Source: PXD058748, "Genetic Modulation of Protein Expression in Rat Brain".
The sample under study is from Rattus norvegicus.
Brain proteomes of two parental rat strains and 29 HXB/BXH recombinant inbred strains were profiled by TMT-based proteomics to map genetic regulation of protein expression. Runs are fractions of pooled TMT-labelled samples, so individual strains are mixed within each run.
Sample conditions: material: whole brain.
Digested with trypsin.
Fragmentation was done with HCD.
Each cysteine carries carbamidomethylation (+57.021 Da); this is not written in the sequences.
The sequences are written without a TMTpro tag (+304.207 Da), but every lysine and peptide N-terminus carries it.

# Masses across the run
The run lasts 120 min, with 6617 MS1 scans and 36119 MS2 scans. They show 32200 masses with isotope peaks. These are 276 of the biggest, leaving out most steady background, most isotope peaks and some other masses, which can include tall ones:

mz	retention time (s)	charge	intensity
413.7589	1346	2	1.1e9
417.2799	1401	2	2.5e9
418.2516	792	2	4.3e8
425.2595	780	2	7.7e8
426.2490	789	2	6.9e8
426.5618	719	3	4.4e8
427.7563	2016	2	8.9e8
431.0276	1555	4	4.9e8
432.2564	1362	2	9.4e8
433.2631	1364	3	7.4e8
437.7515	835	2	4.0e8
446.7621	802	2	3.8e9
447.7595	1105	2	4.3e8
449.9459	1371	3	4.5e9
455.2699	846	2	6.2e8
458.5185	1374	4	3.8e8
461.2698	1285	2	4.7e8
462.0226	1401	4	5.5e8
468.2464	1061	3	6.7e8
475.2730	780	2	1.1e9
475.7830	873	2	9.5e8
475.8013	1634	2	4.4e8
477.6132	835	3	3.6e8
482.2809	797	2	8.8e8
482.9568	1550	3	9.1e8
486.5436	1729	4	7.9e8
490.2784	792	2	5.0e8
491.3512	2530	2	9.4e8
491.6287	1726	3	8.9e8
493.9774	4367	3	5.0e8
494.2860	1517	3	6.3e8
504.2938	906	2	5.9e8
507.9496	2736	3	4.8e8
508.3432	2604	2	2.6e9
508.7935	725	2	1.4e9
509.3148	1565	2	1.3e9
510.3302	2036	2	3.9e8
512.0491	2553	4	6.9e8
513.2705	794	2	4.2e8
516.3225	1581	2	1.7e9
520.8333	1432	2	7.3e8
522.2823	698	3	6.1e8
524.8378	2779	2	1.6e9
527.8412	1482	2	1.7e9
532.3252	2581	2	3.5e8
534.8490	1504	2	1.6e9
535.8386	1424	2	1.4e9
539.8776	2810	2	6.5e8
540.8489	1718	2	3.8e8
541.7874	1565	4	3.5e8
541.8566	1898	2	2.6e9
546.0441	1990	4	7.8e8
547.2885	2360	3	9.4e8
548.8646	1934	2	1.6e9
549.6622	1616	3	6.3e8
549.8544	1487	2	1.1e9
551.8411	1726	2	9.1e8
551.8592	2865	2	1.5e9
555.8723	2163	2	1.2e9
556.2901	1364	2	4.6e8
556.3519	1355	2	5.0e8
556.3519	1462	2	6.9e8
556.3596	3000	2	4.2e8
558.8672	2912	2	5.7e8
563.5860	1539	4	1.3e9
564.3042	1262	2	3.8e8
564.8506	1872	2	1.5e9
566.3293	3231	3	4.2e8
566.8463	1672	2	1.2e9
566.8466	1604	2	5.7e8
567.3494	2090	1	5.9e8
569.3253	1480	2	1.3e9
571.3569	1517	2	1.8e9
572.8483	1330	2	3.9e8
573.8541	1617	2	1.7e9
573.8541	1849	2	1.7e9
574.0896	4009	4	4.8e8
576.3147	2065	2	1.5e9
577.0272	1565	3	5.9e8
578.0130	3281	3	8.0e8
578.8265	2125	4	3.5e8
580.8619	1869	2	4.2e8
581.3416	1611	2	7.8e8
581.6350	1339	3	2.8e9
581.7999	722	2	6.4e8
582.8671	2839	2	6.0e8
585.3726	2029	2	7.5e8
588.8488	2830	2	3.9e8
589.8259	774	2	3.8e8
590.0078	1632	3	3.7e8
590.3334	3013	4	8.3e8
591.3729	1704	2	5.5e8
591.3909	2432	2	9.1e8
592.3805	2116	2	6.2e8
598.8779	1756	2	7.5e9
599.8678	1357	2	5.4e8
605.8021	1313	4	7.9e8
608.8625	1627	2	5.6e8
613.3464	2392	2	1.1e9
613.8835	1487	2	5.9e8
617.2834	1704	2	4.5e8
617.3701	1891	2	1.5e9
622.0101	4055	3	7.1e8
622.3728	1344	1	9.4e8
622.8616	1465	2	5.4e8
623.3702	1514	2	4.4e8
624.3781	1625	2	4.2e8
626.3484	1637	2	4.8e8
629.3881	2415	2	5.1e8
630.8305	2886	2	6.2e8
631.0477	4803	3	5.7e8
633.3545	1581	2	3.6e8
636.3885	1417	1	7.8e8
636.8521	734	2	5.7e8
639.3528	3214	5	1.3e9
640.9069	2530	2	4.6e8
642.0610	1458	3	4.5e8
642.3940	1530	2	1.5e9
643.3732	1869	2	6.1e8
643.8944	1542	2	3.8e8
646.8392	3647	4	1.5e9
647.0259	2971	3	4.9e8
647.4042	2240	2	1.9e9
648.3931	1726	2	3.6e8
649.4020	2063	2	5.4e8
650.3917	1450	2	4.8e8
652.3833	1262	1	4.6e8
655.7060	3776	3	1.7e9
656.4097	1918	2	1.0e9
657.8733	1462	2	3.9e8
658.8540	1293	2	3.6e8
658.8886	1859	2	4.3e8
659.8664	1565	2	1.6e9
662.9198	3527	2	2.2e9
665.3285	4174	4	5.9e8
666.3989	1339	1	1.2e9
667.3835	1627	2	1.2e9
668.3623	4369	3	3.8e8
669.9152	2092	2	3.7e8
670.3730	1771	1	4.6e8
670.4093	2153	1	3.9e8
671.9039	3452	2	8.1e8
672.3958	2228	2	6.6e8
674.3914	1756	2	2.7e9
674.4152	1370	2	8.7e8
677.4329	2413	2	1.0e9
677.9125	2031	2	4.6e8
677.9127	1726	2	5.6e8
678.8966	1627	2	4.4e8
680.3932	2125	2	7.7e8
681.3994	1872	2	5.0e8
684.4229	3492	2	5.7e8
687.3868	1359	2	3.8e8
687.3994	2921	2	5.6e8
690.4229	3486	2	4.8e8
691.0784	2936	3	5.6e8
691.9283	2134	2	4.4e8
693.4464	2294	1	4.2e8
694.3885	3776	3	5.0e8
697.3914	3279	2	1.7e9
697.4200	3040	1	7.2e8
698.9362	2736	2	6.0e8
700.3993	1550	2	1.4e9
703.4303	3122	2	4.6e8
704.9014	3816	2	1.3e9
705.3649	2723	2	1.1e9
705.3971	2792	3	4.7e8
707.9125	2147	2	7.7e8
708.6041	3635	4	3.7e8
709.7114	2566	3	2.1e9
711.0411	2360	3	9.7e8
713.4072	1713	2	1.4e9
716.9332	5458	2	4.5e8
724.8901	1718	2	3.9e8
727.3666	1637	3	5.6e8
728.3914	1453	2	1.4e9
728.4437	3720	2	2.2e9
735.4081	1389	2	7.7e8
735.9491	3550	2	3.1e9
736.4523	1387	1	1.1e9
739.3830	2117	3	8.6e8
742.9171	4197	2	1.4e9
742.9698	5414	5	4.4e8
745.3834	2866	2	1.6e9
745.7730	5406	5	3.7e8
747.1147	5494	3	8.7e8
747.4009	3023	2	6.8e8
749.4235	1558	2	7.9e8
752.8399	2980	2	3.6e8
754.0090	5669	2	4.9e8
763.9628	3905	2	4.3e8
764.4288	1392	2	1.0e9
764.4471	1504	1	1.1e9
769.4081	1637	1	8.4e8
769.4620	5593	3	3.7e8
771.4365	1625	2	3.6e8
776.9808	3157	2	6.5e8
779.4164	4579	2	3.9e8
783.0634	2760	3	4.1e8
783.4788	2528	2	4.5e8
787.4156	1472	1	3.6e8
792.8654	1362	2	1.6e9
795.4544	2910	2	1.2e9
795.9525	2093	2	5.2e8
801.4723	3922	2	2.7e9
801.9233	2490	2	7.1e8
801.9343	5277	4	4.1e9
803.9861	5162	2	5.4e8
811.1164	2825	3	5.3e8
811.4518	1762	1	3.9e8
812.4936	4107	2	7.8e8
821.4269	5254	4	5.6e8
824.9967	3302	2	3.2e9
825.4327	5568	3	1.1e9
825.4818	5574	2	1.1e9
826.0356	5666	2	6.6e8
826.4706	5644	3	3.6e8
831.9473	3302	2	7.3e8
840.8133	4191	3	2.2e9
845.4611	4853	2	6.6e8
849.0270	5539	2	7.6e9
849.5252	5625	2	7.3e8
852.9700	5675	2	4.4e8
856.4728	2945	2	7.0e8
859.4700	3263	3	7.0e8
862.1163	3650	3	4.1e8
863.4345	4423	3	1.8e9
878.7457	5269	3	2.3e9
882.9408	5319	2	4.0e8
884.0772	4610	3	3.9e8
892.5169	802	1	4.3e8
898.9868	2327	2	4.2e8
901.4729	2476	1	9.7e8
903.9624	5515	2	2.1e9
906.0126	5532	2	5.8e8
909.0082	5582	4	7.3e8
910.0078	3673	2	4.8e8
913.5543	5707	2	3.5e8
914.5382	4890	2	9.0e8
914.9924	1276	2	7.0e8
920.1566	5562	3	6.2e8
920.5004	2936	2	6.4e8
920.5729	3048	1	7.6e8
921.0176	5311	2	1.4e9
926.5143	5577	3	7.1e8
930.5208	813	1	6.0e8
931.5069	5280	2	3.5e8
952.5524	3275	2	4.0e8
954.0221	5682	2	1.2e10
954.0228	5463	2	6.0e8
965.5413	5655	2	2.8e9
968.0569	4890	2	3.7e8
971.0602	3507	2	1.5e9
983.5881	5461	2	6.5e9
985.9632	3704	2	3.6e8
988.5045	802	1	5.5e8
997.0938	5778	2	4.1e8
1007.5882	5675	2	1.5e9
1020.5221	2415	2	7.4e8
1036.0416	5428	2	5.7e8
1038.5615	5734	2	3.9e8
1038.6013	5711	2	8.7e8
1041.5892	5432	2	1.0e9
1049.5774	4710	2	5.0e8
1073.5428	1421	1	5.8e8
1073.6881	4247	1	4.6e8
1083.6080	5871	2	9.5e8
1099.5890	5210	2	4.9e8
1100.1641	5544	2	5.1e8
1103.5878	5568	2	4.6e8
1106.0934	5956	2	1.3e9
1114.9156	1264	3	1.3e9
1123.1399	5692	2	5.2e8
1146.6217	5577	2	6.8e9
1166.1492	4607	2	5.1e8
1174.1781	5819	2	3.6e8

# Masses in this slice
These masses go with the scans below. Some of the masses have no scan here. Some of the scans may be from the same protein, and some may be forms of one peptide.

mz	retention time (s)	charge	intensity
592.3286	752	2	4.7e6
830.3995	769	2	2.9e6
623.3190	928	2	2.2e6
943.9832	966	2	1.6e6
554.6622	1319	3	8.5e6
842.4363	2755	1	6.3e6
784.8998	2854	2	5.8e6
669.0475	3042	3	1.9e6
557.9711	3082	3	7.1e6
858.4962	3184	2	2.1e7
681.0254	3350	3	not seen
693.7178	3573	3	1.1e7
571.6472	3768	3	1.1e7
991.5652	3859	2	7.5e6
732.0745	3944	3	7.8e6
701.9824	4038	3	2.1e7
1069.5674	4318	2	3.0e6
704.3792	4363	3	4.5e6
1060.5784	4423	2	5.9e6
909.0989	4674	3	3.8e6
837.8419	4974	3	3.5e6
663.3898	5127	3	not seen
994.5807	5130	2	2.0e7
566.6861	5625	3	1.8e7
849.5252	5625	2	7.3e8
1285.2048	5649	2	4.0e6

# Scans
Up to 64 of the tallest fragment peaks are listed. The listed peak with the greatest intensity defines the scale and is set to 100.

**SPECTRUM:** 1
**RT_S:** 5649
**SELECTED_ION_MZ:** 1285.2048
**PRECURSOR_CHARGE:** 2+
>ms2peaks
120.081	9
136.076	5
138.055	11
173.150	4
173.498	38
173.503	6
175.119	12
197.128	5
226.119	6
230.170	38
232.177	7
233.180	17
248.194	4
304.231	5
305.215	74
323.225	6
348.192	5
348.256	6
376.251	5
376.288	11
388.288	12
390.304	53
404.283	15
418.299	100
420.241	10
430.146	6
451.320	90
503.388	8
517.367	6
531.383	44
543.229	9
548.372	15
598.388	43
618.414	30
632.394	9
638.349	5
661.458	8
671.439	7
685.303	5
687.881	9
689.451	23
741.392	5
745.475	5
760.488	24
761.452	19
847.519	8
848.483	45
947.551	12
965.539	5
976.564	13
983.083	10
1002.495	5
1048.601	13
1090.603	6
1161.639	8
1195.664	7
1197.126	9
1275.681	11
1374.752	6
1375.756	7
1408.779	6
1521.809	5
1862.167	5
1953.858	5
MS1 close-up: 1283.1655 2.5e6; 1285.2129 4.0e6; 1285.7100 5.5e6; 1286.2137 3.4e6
Ions assigned: 120.08 [Imm-F] | 136.08 [Imm-Y] | 305.22 [cleaved tag] | 348.19 [int VFT] | 390.30 [a1] | 418.30 [b1] | 451.32 [y1] | 503.39 [a2] | 531.38 [b2] | 598.39 [y2] | 618.41 [b3] | 661.46 [a4] | 671.44 [b4-H2O] | 689.45 [b4] | 760.49 [b5] | 761.45 [y3] | 847.52 [b6] | 848.48 [y4] | 947.55 [y5] | 976.56 [b7] | 1048.60 [y6] | 1090.60 [b9] | 1161.64 [b10] | 1195.66 [y7] | 1275.68 [b11] | 1374.75 [b12] | 1375.76 [b12 M+1] | 1408.78 [y9] | 1521.81 [b13]
Candidate: IISAASEGGANVFTVSYFK
Assignment confidence: secure

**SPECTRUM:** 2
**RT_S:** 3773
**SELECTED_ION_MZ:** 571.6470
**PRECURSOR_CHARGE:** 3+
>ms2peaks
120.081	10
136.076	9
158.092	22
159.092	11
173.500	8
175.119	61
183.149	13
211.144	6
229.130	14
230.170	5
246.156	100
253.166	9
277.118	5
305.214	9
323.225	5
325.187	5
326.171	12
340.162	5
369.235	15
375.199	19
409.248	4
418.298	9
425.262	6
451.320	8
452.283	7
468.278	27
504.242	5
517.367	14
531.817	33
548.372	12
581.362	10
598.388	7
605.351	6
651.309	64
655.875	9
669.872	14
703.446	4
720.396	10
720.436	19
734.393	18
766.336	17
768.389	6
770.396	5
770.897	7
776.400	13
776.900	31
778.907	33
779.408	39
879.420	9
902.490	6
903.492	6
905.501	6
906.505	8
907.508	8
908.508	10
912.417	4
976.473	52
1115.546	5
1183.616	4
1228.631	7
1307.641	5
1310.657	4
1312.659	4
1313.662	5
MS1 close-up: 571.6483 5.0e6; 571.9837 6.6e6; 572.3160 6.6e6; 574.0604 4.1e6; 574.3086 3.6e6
Ions assigned: 120.08 [Imm-F] | 136.08 [Imm-Y] | 158.09 [y1-NH3] | 175.12 [y1] | 183.15 [int PL-CO] | 211.14 [int PL] | 229.13 [y2-NH3] | 246.16 [y2] | 277.12 [int FE] | 305.21 [cleaved tag] | 326.17 [int PLD] | 369.24 [b3++] | 375.20 [y3] | 409.25 [b4-NH3++] | 468.28 [b1] | 504.24 [y4] | 531.82 [b6++] | 581.36 [b2] | 605.35 [b7++] | 651.31 [y5] | 669.87 [b8++] | 720.44 [b3-NH3] | 734.39 [b9++] | 766.34 [y6] | 879.42 [y7] | 976.47 [y8] | 1115.55 [y9-NH3] | 1228.63 [y10-NH3]
Candidate: YLRPLDFEEAR
Assignment confidence: secure

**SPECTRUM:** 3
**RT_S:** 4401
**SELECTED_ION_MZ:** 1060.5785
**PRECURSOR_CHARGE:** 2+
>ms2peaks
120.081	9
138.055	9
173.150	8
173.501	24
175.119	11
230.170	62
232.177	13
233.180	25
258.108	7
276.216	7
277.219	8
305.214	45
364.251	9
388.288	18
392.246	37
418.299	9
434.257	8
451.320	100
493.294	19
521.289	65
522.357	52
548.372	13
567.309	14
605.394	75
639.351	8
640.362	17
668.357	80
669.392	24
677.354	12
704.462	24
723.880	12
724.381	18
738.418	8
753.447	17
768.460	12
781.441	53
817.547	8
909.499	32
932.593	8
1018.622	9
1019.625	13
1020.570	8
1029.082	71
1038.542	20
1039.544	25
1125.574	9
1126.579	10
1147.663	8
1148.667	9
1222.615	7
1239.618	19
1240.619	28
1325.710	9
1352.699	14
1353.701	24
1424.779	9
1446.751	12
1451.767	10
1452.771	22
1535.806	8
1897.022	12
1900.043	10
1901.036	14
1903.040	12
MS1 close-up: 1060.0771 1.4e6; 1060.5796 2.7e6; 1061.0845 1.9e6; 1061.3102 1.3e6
Ions assigned: 120.08 [Imm-F] | 258.11 [int QE] | 305.21 [cleaved tag] | 364.25 [a1] | 392.25 [b1] | 451.32 [y1] | 493.29 [a2] | 521.29 [b2] | 522.36 [y2] | 605.39 [y3-CH4SO] | 640.36 [a3] | 668.36 [b3] | 669.39 [y3] | 704.46 [y4-CH4SO] | 753.45 [a4] | 768.46 [y4] | 781.44 [b4] | 817.55 [y5-CH4SO] | 909.50 [b5] | 1018.62 [y7-CH4SO] | 1038.54 [b6] | 1039.54 [b6 M+1] | 1125.57 [b7] | 1126.58 [b7 M+1] | 1147.66 [y8-CH4SO] | 1148.67 [y8-CH4SO M+1] | 1239.62 [b8] | 1240.62 [b8 M+1] | 1352.70 [b9] | 1451.77 [b10]
Candidate: SEFLQESNLVM(ox)AK
Assignment confidence: secure

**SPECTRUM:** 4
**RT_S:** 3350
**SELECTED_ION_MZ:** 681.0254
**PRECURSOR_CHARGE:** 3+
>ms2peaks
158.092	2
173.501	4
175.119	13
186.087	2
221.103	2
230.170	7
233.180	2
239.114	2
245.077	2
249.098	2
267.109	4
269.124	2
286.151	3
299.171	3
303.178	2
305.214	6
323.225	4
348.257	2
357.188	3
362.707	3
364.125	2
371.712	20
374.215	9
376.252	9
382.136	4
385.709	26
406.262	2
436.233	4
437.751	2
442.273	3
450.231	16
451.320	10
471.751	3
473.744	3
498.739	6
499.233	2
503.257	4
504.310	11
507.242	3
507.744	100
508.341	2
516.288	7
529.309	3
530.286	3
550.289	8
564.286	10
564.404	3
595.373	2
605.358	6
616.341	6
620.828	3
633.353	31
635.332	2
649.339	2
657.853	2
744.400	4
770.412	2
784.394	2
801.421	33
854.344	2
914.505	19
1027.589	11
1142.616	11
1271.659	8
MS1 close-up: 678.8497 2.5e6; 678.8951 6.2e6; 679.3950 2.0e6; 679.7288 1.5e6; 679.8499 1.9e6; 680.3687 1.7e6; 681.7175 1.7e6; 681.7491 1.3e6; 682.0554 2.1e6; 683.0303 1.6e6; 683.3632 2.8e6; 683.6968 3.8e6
Ions assigned: 158.09 [y1-NH3] | 175.12 [y1] | 186.09 [int GQ] | 239.11 [int EH-CO] | 245.08 [int ED] | 249.10 [int EH-H2O] | 267.11 [int EH] | 286.15 [y2-NH3] | 299.17 [int LGQ] | 303.18 [y2] | 305.21 [cleaved tag] | 348.26 [a1] | 357.19 [y3-NH3] | 364.13 [int HED-H2O] | 374.22 [y3] | 376.25 [b1] | 382.14 [int HED] | 385.71 [b4++] | 450.23 [b5++] | 498.74 [b6-H2O++] | 499.23 [b6-NH3++] | 503.26 [y4] | 504.31 [b2] | 507.74 [b6++] | 564.29 [b7++] | 605.36 [a3] | 616.34 [y5] | 620.83 [b8++] | 633.35 [b3] | 649.34 [b9++] | 744.40 [y6] | 770.41 [b4] | 784.39 [y7-NH3] | 801.42 [y7] | 914.51 [y8] | 1027.59 [y9] | 1142.62 [y10] | 1271.66 [y11]
Candidate: AQEHEDLLGQLEAQR
Assignment confidence: secure

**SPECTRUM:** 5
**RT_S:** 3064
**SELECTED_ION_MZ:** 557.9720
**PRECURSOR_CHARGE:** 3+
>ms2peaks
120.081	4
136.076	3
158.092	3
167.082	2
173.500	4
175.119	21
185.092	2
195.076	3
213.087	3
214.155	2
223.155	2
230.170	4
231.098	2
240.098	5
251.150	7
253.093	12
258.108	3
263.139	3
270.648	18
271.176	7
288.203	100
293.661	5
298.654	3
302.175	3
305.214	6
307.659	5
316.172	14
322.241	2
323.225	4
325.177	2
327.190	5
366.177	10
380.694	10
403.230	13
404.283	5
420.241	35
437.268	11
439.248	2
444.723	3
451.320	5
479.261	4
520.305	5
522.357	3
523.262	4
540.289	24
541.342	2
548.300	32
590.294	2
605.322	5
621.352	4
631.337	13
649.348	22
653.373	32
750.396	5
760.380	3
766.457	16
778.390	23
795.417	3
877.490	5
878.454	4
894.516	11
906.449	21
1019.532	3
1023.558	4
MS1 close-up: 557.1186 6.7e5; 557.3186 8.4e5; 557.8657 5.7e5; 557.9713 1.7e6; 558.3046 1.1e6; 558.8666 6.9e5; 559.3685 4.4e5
Ions assigned: 158.09 [y1-NH3] | 175.12 [y1] | 213.09 [int TE-H2O] | 223.16 [int LH-CO] | 231.10 [int TE] | 240.10 [int EQ-H2O] | 251.15 [int LH] | 253.09 [int HD] | 258.11 [int EQ] | 270.65 [y4++] | 271.18 [y2-NH3] | 288.20 [y2] | 305.21 [cleaved tag] | 327.19 [y5++] | 366.18 [int LHD] | 403.23 [y3] | 420.24 [b1] | 439.25 [y7-NH3++] | 479.26 [int ILHD] | 520.31 [a2] | 523.26 [y4-NH3] | 540.29 [y4] | 548.30 [b2] | 621.35 [a3] | 631.34 [b3-H2O] | 649.35 [b3] | 653.37 [y5] | 750.40 [a4] | 760.38 [b4-H2O] | 766.46 [y6] | 778.39 [b4] | 877.49 [y7-NH3] | 878.45 [a5] | 894.52 [y7] | 906.45 [b5] | 1019.53 [b6] | 1023.56 [y8]
Candidate: DQTEQILHDIR
Assignment confidence: secure

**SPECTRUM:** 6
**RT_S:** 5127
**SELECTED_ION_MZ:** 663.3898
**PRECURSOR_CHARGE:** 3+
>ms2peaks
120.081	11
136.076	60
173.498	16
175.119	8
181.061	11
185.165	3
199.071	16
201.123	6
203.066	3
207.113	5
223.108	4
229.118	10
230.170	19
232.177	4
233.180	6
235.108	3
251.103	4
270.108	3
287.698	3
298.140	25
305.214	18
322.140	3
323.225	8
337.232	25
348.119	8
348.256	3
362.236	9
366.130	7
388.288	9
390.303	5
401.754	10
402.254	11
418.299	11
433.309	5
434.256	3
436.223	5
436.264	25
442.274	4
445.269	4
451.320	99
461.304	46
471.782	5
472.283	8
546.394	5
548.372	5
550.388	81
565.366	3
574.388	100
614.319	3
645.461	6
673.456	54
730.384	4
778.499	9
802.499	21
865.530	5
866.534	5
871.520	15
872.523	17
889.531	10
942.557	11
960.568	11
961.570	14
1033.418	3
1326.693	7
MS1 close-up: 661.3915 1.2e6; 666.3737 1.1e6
Ions assigned: 136.08 [Imm-Y] | 201.12 [int VE-CO] | 203.07 [int SD] | 207.11 [int AY-CO] | 223.11 [int YS-CO] | 229.12 [int VE] | 235.11 [int AY] | 251.10 [int YS] | 305.21 [cleaved tag] | 322.14 [int SAY] | 348.12 [int YSD-H2O] | 362.24 [b1] | 366.13 [int YSD] | 433.31 [a2] | 451.32 [y1] | 461.30 [b2] | 546.39 [a3] | 550.39 [y2] | 574.39 [b3] | 645.46 [y3-H2O] | 673.46 [b4] | 778.50 [y4] | 802.50 [b5] | 865.53 [y5] | 866.53 [y5 M+1] | 871.52 [b6-H2O] | 889.53 [b6] | 942.56 [b7-H2O] | 960.57 [b7]
Candidate: GVIVESAYSDIVK
Assignment confidence: secure

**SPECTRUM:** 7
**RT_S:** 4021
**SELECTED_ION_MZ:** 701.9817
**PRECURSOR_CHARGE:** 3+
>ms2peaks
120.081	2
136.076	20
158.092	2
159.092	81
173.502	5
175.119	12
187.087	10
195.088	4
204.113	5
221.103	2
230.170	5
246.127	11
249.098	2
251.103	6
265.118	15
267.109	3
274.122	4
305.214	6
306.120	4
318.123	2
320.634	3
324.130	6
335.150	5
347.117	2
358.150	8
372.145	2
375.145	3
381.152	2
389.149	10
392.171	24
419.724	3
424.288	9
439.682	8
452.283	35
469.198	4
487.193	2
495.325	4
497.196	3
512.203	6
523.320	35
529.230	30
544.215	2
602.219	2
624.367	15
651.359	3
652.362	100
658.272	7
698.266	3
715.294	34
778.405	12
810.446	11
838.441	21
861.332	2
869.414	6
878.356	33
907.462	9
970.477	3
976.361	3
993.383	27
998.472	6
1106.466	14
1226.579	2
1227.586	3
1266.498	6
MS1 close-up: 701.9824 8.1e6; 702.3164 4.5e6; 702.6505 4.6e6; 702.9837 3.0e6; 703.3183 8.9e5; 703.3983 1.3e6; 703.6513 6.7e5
Ions assigned: 120.08 [Imm-F] | 136.08 [Imm-Y] | 158.09 [y1-NH3] | 159.09 [Imm-W] | 175.12 [y1] | 195.09 [int HG] | 246.13 [int CL-CO] | 249.10 [int EH-H2O] | 265.12 [y4++] | 267.11 [int EH] | 274.12 [int CL] | 305.21 [cleaved tag] | 306.12 [int GEH-H2O] | 318.12 [y2-NH3] | 320.63 [y5-H2O++] | 324.13 [int GEH] | 335.15 [y2] | 347.12 [int WC] | 358.15 [y6++] | 375.15 [y3-NH3] | 381.15 [int GEHG] | 389.15 [int CLD] | 392.17 [y3] | 424.29 [a1] | 439.68 [y7++] | 452.28 [b1] | 487.19 [int YGEH] | 495.33 [a2] | 497.20 [y8++] | 512.20 [y4-NH3] | 523.32 [b2] | 529.23 [y4] | 624.37 [a3] | 652.36 [b3] | 658.27 [y5] | 698.27 [y6-NH3] | 715.29 [y6] | 810.45 [a4] | 838.44 [b4] | 861.33 [y7-NH3] | 878.36 [y7] | 970.48 [a5] | 976.36 [y8-NH3] | 993.38 [y8] | 998.47 [b5] | 1106.47 [y9] | 1226.58 [b7] | 1227.59 [b7 M+1] | 1266.50 [y10]
Candidate: FAEWCLDYGEHGCR
Assignment confidence: secure

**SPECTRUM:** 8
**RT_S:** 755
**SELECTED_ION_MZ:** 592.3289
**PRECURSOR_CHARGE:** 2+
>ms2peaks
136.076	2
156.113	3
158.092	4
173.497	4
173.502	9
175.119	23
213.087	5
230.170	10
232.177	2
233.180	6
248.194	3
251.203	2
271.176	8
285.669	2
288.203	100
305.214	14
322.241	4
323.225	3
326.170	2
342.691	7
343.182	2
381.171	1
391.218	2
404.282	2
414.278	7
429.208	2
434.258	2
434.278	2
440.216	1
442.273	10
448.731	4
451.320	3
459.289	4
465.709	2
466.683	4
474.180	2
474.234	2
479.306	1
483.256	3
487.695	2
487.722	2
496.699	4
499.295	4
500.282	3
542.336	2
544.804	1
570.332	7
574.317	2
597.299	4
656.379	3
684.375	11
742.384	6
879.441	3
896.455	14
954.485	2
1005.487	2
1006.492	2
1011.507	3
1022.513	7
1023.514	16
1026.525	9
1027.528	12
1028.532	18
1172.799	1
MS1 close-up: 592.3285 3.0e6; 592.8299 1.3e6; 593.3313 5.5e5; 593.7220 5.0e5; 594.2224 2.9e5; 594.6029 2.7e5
Ions assigned: 158.09 [y1-NH3] | 175.12 [y1] | 213.09 [int PD] | 271.18 [y2-NH3] | 288.20 [y2] | 305.21 [cleaved tag] | 326.17 [int PDL] | 342.69 [b4++] | 343.18 [y6++] | 391.22 [b5++] | 414.28 [a1] | 440.22 [b6-NH3++] | 442.27 [b1] | 448.73 [b6++] | 483.26 [y4-NH3] | 499.30 [b2] | 500.28 [y4] | 542.34 [a3] | 570.33 [b3] | 597.30 [y5-NH3] | 656.38 [a4] | 684.38 [b4] | 742.38 [y7] | 896.46 [b6]
Candidate: HGANPDLR
Assignment confidence: probable

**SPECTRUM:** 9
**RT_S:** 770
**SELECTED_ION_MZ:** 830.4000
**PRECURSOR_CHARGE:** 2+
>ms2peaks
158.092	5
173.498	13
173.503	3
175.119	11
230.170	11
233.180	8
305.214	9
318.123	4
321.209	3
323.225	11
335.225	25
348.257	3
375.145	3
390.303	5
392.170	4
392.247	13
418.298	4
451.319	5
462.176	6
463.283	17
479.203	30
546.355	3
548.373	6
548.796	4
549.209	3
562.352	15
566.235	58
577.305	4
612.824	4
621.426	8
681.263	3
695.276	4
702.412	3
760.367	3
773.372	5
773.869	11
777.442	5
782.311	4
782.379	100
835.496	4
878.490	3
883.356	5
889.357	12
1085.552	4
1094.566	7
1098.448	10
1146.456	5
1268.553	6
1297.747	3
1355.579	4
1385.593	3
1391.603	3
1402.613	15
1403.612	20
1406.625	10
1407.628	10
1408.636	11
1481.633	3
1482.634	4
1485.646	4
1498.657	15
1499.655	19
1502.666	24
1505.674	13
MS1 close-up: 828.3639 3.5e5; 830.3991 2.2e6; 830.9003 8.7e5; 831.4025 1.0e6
Ions assigned: 158.09 [y1-NH3] | 175.12 [y1] | 305.21 [cleaved tag] | 318.12 [y2-NH3] | 375.15 [y3-NH3] | 392.17 [y3] | 392.25 [b1] | 462.18 [y4-NH3] | 463.28 [b2] | 479.20 [y4] | 549.21 [y5-NH3] | 562.35 [b3] | 566.24 [y5] | 681.26 [y6] | 777.44 [b5] | 782.31 [y7] | 878.49 [b6] | 883.36 [y8] | 1094.57 [b8] | 1098.45 [y10] | 1268.55 [y12]
Candidate: SAVSQTTDSSGCR
Assignment confidence: secure

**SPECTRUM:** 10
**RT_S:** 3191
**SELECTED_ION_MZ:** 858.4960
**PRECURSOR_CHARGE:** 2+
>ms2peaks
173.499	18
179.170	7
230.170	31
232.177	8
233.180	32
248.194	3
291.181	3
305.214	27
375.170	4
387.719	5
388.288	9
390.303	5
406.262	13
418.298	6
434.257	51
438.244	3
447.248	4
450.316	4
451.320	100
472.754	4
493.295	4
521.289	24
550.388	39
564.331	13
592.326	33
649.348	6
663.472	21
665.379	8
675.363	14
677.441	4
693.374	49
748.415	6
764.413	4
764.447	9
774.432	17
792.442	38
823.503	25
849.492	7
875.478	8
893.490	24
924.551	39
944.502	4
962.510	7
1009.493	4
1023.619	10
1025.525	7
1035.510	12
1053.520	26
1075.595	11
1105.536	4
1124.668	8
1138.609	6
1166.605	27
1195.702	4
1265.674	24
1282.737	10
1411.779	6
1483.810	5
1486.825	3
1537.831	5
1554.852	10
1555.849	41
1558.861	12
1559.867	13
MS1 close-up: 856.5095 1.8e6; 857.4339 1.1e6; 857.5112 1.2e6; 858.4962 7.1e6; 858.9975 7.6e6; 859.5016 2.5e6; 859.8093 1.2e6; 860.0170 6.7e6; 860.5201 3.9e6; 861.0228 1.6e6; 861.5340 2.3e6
Ions assigned: 305.21 [cleaved tag] | 375.17 [int TCL] | 406.26 [a1] | 434.26 [b1] | 451.32 [y1] | 493.30 [a2] | 521.29 [b2] | 550.39 [y2] | 564.33 [a3] | 592.33 [b3] | 663.47 [y3] | 665.38 [a4] | 675.36 [b4-H2O] | 693.37 [b4] | 764.45 [a5] | 774.43 [b5-H2O] | 792.44 [b5] | 823.50 [y4] | 849.49 [precursor-H2O++] | 875.48 [b6-H2O] | 893.49 [b6] | 924.55 [y5] | 1023.62 [y6] | 1025.53 [a7] | 1035.51 [b7-H2O] | 1053.52 [b7] | 1124.67 [y7] | 1138.61 [a8] | 1166.61 [b8] | 1195.70 [y8] | 1265.67 [b9] | 1282.74 [y9]
Candidate: ESATVTCLVK
Assignment confidence: secure

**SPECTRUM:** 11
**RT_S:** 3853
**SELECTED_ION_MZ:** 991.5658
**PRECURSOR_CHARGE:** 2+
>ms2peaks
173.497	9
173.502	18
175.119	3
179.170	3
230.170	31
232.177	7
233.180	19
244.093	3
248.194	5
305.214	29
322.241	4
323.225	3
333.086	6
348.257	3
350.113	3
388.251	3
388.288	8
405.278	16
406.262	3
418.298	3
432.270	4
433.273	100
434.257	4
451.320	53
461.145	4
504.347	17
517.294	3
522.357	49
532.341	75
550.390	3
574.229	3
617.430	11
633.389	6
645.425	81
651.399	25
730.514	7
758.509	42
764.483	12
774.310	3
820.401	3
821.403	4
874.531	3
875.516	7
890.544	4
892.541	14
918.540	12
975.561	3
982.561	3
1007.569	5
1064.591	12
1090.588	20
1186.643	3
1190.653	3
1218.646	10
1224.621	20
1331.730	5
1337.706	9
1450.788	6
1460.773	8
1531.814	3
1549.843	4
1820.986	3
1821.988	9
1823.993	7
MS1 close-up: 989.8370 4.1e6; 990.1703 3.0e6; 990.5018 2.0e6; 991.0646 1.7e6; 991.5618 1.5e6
Ions assigned: 244.09 [int DQ] | 305.21 [cleaved tag] | 333.09 [int CGD] | 405.28 [a1] | 433.27 [b1] | 451.32 [y1] | 461.15 [int CGDQ] | 504.35 [a2] | 522.36 [y2] | 532.34 [b2] | 617.43 [a3] | 633.39 [y3-H2O] | 645.43 [b3] | 651.40 [y3] | 730.51 [a4] | 758.51 [b4] | 764.48 [y4] | 874.53 [y5-H2O] | 875.52 [y5-NH3] | 890.54 [a5] | 892.54 [y5] | 918.54 [b5] | 975.56 [b6] | 982.56 [precursor-H2O++] | 1007.57 [y6] | 1064.59 [y7] | 1090.59 [b7] | 1190.65 [a8] | 1218.65 [b8] | 1224.62 [y8] | 1331.73 [b9] | 1337.71 [y9] | 1450.79 [y10] | 1460.77 [b10] | 1531.81 [b11]
Candidate: QVLICGDQLEAK
Assignment confidence: secure

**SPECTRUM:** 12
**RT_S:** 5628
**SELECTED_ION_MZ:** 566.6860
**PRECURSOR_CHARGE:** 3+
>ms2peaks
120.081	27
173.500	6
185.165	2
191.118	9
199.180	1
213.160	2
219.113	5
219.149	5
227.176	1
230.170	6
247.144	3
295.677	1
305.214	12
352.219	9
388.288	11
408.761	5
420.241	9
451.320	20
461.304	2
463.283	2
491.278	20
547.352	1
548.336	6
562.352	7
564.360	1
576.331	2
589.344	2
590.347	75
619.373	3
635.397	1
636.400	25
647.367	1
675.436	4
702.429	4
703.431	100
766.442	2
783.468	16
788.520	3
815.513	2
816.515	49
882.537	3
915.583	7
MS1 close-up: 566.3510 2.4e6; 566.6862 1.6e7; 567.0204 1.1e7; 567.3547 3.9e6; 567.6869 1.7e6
Ions assigned: 120.08 [Imm-F] | 185.17 [int VL-CO] | 191.12 [int FA-CO] | 199.18 [int LL-CO] | 213.16 [int VL] | 219.11 [int FA] | 219.15 [int VF-CO] | 227.18 [int LL] | 247.14 [int VF] | 305.21 [cleaved tag] | 420.24 [b1] | 451.32 [y1] | 463.28 [a2] | 491.28 [b2] | 547.35 [y2-H2O] | 548.34 [y2-NH3] | 562.35 [a3] | 590.35 [b3] | 619.37 [y3-NH3] | 636.40 [y3] | 675.44 [a4] | 703.43 [b4] | 766.44 [y4-NH3] | 783.47 [y4] | 788.52 [a5] | 816.52 [b5] | 882.54 [y5] | 915.58 [b6]
Candidate: DAVLLVFANK
Assignment confidence: secure

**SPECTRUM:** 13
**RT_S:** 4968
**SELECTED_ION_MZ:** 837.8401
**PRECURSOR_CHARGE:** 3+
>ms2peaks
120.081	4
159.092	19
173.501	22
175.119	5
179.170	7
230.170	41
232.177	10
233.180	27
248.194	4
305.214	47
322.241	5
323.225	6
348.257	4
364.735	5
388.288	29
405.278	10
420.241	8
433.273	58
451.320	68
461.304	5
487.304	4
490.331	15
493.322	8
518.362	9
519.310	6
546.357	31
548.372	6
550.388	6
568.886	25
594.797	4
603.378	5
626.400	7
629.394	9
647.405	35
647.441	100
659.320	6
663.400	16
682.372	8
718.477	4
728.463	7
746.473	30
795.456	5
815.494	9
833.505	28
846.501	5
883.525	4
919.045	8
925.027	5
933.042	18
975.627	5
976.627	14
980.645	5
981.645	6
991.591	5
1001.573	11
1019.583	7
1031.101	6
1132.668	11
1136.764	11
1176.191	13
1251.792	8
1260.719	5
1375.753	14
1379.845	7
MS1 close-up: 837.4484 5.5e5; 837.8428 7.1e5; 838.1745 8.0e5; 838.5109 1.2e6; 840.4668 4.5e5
Ions assigned: 159.09 [Imm-W] | 305.21 [cleaved tag] | 405.28 [a1] | 433.27 [b1] | 451.32 [y1] | 490.33 [int GK] | 518.36 [a2] | 546.36 [b2] | 550.39 [y2] | 568.89 [y5++] | 626.40 [y6++] | 629.39 [b3-H2O] | 647.41 [b3] | 647.44 [y3] | 718.48 [a4] | 728.46 [b4-H2O] | 746.47 [b4] | 815.49 [b5-H2O] | 833.51 [b5] | 883.53 [y10++] | 933.04 [b11++] | 991.59 [a6] | 1001.57 [b6-H2O] | 1019.58 [b6] | 1031.10 [b13++] | 1132.67 [b7] | 1136.76 [y5] | 1251.79 [y6] | 1260.72 [b8] | 1375.75 [b9] | 1379.85 [y7]
Candidate: QITVSWLQDGKPVK
Assignment confidence: secure

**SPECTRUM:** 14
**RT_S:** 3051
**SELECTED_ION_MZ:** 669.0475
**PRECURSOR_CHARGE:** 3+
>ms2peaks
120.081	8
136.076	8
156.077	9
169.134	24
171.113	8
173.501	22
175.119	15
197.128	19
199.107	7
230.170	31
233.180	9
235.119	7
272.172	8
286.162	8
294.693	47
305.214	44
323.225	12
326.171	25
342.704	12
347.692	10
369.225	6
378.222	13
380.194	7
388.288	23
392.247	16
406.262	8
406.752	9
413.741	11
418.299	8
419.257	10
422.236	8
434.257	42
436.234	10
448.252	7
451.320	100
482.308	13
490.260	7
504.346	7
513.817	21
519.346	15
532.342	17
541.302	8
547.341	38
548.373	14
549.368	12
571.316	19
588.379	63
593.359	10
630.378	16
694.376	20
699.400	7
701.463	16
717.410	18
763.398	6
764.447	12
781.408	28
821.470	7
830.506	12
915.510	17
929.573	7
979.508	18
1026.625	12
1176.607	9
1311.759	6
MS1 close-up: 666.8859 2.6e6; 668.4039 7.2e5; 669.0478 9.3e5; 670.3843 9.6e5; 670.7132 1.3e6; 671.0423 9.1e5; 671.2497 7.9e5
Ions assigned: 169.13 [int PV-CO] | 171.11 [int PT-CO] | 197.13 [int PV] | 199.11 [int PT] | 294.69 [y2++] | 305.21 [cleaved tag] | 326.17 [int PVE] | 380.19 [int ELH] | 406.26 [a1] | 406.75 [y4-H2O++] | 434.26 [b1] | 451.32 [y1] | 513.82 [y6++] | 519.35 [a2] | 547.34 [b2] | 588.38 [y2] | 630.38 [b3-CH4SO] | 694.38 [b3] | 701.46 [y3] | 717.41 [b4-CH4SO] | 763.40 [b4-H2O] | 781.41 [b4] | 830.51 [y4] | 915.51 [b6-CH4SO] | 929.57 [y5] | 979.51 [b6] | 1026.63 [y6] | 1311.76 [y9]
Candidate: EIM(ox)SPTPVELHK
Assignment confidence: secure

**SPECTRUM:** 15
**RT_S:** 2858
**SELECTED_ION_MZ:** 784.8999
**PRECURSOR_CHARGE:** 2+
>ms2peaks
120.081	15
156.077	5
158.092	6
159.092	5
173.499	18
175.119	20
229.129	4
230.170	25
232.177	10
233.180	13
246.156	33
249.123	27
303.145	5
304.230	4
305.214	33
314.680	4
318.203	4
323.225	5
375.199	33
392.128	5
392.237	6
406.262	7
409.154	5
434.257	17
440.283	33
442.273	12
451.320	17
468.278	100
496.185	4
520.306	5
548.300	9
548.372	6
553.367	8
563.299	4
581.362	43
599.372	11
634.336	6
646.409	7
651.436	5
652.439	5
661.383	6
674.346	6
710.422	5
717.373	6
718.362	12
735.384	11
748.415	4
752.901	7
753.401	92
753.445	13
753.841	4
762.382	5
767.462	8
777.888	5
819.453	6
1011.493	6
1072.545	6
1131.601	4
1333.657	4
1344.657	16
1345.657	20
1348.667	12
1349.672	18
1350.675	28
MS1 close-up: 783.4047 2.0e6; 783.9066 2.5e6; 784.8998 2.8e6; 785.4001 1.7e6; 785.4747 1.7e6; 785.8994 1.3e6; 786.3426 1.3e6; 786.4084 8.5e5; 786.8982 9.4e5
Ions assigned: 158.09 [y1-NH3] | 175.12 [y1] | 229.13 [y2-NH3] | 246.16 [y2] | 305.21 [cleaved tag] | 375.20 [y3] | 406.26 [a1] | 434.26 [b1] | 520.31 [a2] | 548.30 [b2] | 661.38 [b3] | 674.35 [y6] | 752.90 [precursor-CH4SO++]
Candidate: ENLM(ox)SALDEAR
Assignment confidence: secure

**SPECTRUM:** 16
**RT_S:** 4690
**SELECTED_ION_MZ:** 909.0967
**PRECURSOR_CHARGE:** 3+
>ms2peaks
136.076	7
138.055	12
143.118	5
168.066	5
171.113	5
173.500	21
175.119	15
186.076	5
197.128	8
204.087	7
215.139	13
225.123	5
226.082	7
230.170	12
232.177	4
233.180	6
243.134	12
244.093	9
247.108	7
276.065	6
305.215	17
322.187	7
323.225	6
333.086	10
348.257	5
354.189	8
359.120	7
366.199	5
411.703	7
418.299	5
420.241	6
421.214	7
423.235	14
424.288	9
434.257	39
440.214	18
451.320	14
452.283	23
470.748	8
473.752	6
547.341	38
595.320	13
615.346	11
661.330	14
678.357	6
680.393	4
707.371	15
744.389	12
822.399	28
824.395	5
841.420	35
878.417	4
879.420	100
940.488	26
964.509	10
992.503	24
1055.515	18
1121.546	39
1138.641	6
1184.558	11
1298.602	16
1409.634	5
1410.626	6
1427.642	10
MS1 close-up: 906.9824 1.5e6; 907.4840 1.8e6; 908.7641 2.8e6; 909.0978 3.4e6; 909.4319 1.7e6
Ions assigned: 136.08 [Imm-Y] | 175.12 [y1] | 305.22 [cleaved tag] | 322.19 [y2] | 333.09 [int CDG] | 359.12 [int NED] | 423.24 [y3] | 434.26 [b1] | 547.34 [b2] | 595.32 [y5] | 678.36 [y6-CH4SO] | 707.37 [b3] | 822.40 [b4] | 841.42 [y7-CH4SO] | 879.42 [b5] | 940.49 [y8-CH4SO] | 964.51 [a6] | 992.50 [b6] | 1055.52 [y9-CH4SO] | 1121.55 [b7] | 1184.56 [y10-CH4SO] | 1298.60 [y11-CH4SO] | 1427.64 [y12-CH4SO]
Candidate: ELCDGLELENEDVYM(ox)ATTFR
Assignment confidence: secure

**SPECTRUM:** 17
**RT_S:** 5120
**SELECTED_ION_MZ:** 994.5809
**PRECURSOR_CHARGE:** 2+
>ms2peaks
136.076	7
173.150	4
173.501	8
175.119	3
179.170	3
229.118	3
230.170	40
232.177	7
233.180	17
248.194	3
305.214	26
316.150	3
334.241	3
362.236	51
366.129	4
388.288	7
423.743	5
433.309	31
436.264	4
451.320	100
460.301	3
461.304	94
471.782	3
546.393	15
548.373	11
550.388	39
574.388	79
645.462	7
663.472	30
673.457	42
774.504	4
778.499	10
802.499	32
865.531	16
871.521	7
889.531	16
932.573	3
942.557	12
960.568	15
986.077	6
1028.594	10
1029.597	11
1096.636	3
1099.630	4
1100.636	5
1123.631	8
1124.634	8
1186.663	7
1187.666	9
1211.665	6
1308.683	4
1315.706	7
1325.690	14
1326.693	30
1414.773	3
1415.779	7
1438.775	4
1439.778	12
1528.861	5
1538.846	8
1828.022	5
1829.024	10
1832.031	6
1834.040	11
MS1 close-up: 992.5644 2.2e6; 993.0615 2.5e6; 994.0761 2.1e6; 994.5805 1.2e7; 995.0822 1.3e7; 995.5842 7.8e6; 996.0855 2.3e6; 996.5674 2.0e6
The same neutral mass as scan 6, in a different charge state and at about the same time. Shared peaks include that scan's b4, b5, b6, b7, y1, y2, y4 and y5.
Ions assigned: 136.08 [Imm-Y] | 229.12 [int VE] | 305.21 [cleaved tag] | 316.15 [int VES] | 334.24 [a1] | 362.24 [b1] | 366.13 [int YSD] | 433.31 [a2] | 451.32 [y1] | 461.30 [b2] | 546.39 [a3] | 550.39 [y2] | 574.39 [b3] | 645.46 [y3-H2O] | 663.47 [y3] | 673.46 [b4] | 774.50 [a5] | 778.50 [y4] | 802.50 [b5] | 865.53 [y5] | 871.52 [b6-H2O] | 889.53 [b6] | 932.57 [a7] | 942.56 [b7-H2O] | 960.57 [b7] | 986.08 [precursor-NH3++] | 1028.59 [y6] | 1029.60 [y6 M+1] | 1099.63 [y7] | 1100.64 [y7 M+1] | 1123.63 [b8] | 1124.63 [b8 M+1] | 1186.66 [y8] | 1187.67 [y8 M+1] | 1315.71 [y9] | 1325.69 [b10] | 1414.77 [y10] | 1438.78 [b11]
Candidate: GVIVESAYSDIVK
Assignment confidence: secure

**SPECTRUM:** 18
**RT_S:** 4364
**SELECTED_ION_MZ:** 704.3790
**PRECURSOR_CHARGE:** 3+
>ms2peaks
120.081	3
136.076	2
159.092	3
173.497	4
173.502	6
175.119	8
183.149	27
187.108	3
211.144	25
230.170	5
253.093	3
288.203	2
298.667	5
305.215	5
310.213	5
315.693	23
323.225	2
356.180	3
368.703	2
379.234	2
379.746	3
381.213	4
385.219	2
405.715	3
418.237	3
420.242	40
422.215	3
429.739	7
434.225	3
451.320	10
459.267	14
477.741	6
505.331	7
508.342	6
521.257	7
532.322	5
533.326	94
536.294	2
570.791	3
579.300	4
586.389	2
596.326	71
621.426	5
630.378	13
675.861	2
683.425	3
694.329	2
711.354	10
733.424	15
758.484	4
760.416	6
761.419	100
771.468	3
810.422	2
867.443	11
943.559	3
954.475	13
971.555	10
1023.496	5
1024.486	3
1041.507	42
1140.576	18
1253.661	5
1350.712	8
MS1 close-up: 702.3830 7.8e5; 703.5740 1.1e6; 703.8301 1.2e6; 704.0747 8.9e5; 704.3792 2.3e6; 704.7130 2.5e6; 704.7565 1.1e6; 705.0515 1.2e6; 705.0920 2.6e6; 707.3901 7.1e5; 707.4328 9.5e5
Ions assigned: 175.12 [y1] | 183.15 [int IP-CO] | 187.11 [int VS] | 211.14 [int IP] | 253.09 [int DH] | 288.20 [y2] | 298.67 [y5++] | 305.22 [cleaved tag] | 310.21 [int PLV] | 356.18 [y6++] | 385.22 [y3-NH3] | 405.72 [y7++] | 420.24 [b1] | 422.22 [int HGNL] | 434.23 [y8++] | 459.27 [y4] | 477.74 [y9++] | 505.33 [a2] | 521.26 [y10++] | 533.33 [b2] | 570.79 [y11++] | 579.30 [y5-NH3] | 596.33 [y5] | 630.38 [b3] | 675.86 [y13++] | 694.33 [y6-NH3] | 711.35 [y6] | 733.42 [a4] | 761.42 [b4] | 810.42 [y7] | 867.44 [y8] | 943.56 [a6] | 954.48 [y9] | 971.56 [b6] | 1023.50 [y10-H2O] | 1024.49 [y10-NH3] | 1041.51 [y10] | 1140.58 [y11] | 1253.66 [y12] | 1350.71 [y13]
Candidate: DIPMPLVSSGVDHGNLR
Assignment confidence: secure

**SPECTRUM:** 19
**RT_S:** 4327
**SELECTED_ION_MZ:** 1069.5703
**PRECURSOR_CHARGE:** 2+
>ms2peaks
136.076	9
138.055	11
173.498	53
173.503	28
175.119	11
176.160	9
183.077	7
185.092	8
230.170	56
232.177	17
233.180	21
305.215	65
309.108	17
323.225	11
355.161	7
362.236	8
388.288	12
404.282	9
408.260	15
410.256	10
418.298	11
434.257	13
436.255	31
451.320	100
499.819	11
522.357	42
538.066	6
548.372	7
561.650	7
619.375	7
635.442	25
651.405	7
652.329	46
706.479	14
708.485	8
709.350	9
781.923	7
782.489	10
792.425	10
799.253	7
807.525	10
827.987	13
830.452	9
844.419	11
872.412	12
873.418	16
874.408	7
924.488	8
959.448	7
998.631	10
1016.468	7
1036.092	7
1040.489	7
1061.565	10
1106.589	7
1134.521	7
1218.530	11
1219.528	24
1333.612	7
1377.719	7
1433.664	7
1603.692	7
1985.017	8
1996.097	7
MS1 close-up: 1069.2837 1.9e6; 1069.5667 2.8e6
Ions assigned: 136.08 [Imm-Y] | 305.22 [cleaved tag] | 408.26 [a1] | 436.26 [b1] | 451.32 [y1] | 522.36 [y2] | 635.44 [y3] | 652.33 [b3] | 706.48 [y4] | 709.35 [b4] | 807.53 [y5] | 844.42 [a5] | 872.41 [b5] | 959.45 [b6] | 1016.47 [b7] | 1218.53 [b9]
Candidate: MTDGYSGSDLTALAK
Assignment confidence: secure

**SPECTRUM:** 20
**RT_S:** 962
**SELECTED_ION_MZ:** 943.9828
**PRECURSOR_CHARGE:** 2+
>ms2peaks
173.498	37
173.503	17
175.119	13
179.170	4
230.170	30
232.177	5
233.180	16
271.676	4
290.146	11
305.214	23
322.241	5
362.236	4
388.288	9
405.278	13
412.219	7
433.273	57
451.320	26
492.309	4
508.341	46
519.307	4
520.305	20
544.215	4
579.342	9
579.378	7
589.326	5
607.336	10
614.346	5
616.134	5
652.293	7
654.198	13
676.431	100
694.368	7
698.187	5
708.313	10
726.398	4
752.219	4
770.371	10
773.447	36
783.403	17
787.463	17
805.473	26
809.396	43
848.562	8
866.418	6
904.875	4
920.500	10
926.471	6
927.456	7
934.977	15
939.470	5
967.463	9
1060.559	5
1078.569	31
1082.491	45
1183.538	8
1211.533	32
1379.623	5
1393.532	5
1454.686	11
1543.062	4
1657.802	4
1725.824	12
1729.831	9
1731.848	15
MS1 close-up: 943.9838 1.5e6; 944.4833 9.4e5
Ions assigned: 305.21 [cleaved tag] | 405.28 [a1] | 433.27 [b1] | 451.32 [y1] | 492.31 [a2] | 508.34 [y2] | 520.31 [b2] | 579.34 [a3] | 579.38 [y3] | 589.33 [b3-H2O] | 607.34 [b3] | 676.43 [y4] | 694.37 [b4] | 787.46 [y5-H2O] | 805.47 [y5] | 809.40 [b5] | 866.42 [b6] | 920.50 [y6] | 934.98 [precursor-H2O++] | 939.47 [a7] | 967.46 [b7] | 1060.56 [y8-H2O] | 1078.57 [y8] | 1082.49 [b8] | 1183.54 [a9] | 1211.53 [b9] | 1379.62 [b11] | 1454.69 [y12]
Candidate: QSSSDGTDEPAGK
Assignment confidence: secure

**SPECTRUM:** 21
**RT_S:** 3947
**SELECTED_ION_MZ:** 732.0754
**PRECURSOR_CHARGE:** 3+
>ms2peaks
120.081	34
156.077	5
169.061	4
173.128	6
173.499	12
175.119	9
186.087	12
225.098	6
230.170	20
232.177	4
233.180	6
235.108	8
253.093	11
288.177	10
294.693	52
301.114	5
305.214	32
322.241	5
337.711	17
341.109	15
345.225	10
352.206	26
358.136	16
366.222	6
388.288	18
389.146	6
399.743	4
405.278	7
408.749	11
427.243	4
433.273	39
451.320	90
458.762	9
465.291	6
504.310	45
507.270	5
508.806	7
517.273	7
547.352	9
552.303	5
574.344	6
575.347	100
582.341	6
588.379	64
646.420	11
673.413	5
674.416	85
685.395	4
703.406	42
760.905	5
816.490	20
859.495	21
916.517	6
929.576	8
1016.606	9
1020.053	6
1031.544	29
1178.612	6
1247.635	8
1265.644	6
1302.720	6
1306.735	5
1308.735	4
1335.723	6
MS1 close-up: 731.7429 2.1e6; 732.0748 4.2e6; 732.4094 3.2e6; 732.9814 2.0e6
Ions assigned: 120.08 [Imm-F] | 186.09 [int GQ] | 225.10 [int DH-CO] | 235.11 [int FS] | 253.09 [int DH] | 294.69 [y2++] | 301.11 [int QGD] | 305.21 [cleaved tag] | 352.21 [y3++] | 358.14 [int GQGD] | 399.74 [y4-H2O++] | 405.28 [a1] | 408.75 [y4++] | 433.27 [b1] | 451.32 [y1] | 465.29 [y5++] | 504.31 [b2] | 508.81 [y6++] | 547.35 [a3] | 575.35 [b3] | 582.34 [y7++] | 588.38 [y2] | 646.42 [a4] | 674.42 [b4] | 685.40 [y3-H2O] | 703.41 [y3] | 760.91 [y11++] | 816.49 [y4] | 859.50 [b6] | 916.52 [b7] | 929.58 [y5] | 1016.61 [y6] | 1031.54 [b8] | 1178.61 [b9] | 1247.64 [b10-H2O] | 1265.64 [b10] | 1335.72 [y9]
Candidate: QAAVGQGDFSLLDHK
Assignment confidence: secure

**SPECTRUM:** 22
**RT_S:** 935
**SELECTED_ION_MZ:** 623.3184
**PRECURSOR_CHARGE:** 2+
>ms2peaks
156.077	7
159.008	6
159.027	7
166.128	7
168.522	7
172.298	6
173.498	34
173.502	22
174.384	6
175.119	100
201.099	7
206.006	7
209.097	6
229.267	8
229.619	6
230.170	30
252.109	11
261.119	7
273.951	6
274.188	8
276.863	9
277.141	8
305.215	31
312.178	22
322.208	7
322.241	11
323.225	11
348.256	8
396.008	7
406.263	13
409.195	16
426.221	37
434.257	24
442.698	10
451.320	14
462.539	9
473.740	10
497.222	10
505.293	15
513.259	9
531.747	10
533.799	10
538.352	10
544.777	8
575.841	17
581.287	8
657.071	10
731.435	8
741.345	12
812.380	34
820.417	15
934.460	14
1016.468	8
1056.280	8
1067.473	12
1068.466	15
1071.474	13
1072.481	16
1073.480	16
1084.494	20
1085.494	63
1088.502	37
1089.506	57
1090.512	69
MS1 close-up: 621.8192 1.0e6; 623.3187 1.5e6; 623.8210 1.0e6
Ions assigned: 175.12 [y1] | 305.22 [cleaved tag] | 312.18 [y2] | 406.26 [a1] | 409.20 [y3-NH3] | 426.22 [y3] | 434.26 [b1] | 505.29 [b2] | 741.35 [y5] | 812.38 [y6] | 820.42 [b4] | 934.46 [b5]
Candidate: EAWENHR
Assignment confidence: probable

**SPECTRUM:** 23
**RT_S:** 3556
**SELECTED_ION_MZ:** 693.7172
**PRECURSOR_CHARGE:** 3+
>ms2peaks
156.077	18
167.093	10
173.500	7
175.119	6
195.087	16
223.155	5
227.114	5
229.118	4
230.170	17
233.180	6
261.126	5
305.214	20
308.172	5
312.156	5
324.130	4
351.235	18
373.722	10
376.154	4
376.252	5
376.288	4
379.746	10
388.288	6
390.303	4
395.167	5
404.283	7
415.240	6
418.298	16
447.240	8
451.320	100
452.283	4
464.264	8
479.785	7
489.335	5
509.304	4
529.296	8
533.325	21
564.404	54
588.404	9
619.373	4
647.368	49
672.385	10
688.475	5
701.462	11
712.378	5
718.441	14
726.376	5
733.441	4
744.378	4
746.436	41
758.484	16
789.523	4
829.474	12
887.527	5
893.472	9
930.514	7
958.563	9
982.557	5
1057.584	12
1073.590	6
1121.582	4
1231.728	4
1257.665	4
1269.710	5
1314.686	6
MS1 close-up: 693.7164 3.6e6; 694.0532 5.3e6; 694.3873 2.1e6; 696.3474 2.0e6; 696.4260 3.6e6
Ions assigned: 167.09 [int GH-CO] | 195.09 [int GH] | 229.12 [int LD] | 261.13 [int M(ox)L] | 305.21 [cleaved tag] | 308.17 [int GHI] | 324.13 [int EGH] | 351.24 [y3++] | 376.15 [int M(ox)LD] | 379.75 [y4++] | 390.30 [a1] | 395.17 [int AEGH] | 418.30 [b1] | 451.32 [y1] | 479.79 [y6++] | 533.33 [b2] | 564.40 [y2] | 619.37 [a3] | 647.37 [b3] | 672.39 [precursor-CH4SO+++] | 701.46 [y3] | 718.44 [a4] | 746.44 [b4] | 758.48 [y4] | 829.47 [b5-CH4SO] | 887.53 [y5] | 893.47 [b5] | 958.56 [y6] | 1057.58 [b7-CH4SO] | 1073.59 [y7] | 1121.58 [b7] | 1257.67 [b9-CH4SO] | 1269.71 [y9-CH4SO] | 1314.69 [b10-CH4SO]
Candidate: LDNVM(ox)LDAEGHIK
Assignment confidence: secure

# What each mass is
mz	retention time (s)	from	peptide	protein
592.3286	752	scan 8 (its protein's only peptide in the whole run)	HGANPDLR	Hectd1 (rests on one peptide)
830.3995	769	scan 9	SAVSQTTDSSGCR	Rapgef1
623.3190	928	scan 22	EAWENHR	Usp4
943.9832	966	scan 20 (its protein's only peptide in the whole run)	QSSSDGTDEPAGK	Arb2a (rests on one peptide)
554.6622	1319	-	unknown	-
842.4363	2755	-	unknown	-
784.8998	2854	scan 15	ENLM(ox)SALDEAR	Gart
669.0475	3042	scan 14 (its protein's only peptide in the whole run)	EIM(ox)SPTPVELHK	Grip1 (rests on one peptide)
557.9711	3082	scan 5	DQTEQILHDIR	Gart
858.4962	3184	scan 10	ESATVTCLVK	Igh-6
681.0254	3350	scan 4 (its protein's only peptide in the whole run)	AQEHEDLLGQLEAQR	Crocc2 (rests on one peptide)
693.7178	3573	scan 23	LDNVM(ox)LDAEGHIK	Prkcg
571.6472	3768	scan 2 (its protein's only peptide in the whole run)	YLRPLDFEEAR	Kifbp (rests on one peptide)
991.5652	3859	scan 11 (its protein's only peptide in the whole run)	QVLICGDQLEAK	Steap3 (rests on one peptide)
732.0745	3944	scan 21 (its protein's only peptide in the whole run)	QAAVGQGDFSLLDHK	Sco2 (rests on one peptide)
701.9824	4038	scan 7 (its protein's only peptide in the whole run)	FAEWCLDYGEHGCR	Lancl1 (rests on one peptide)
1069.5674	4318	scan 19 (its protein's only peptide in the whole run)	MTDGYSGSDLTALAK	Spast (rests on one peptide)
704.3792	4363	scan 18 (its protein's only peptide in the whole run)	DIPMPLVSSGVDHGNLR	Elp3 (rests on one peptide)
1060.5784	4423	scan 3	SEFLQESNLVM(ox)AK	Ttc7b
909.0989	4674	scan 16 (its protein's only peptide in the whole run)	ELCDGLELENEDVYM(ox)ATTFR	Aldh1l1 (rests on one peptide)
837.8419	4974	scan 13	QITVSWLQDGKPVK	Igh-6
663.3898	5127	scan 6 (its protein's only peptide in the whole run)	GVIVESAYSDIVK	Ppp2r5a (rests on one peptide)
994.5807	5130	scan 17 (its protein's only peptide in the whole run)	GVIVESAYSDIVK	Ppp2r5a (rests on one peptide)
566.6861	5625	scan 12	DAVLLVFANK	Arf1 (or a close relative)
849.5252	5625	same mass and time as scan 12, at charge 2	DAVLLVFANK	Arf1 (or a close relative)
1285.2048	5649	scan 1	IISAASEGGANVFTVSYFK	Dars1

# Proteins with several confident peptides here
- Scans 5 and 15: 2 peptides of Trifunctional purine biosynthetic protein adenosine-3 (Gart, A6JLG8). These scans cover residues 394-404 and 744-754 of its 1010 residues.
- Scans 10 and 13: 2 peptides of Igh-6 protein (Igh-6, Q569B3). These scans cover residues 286-299 and 488-497 of its 617 residues.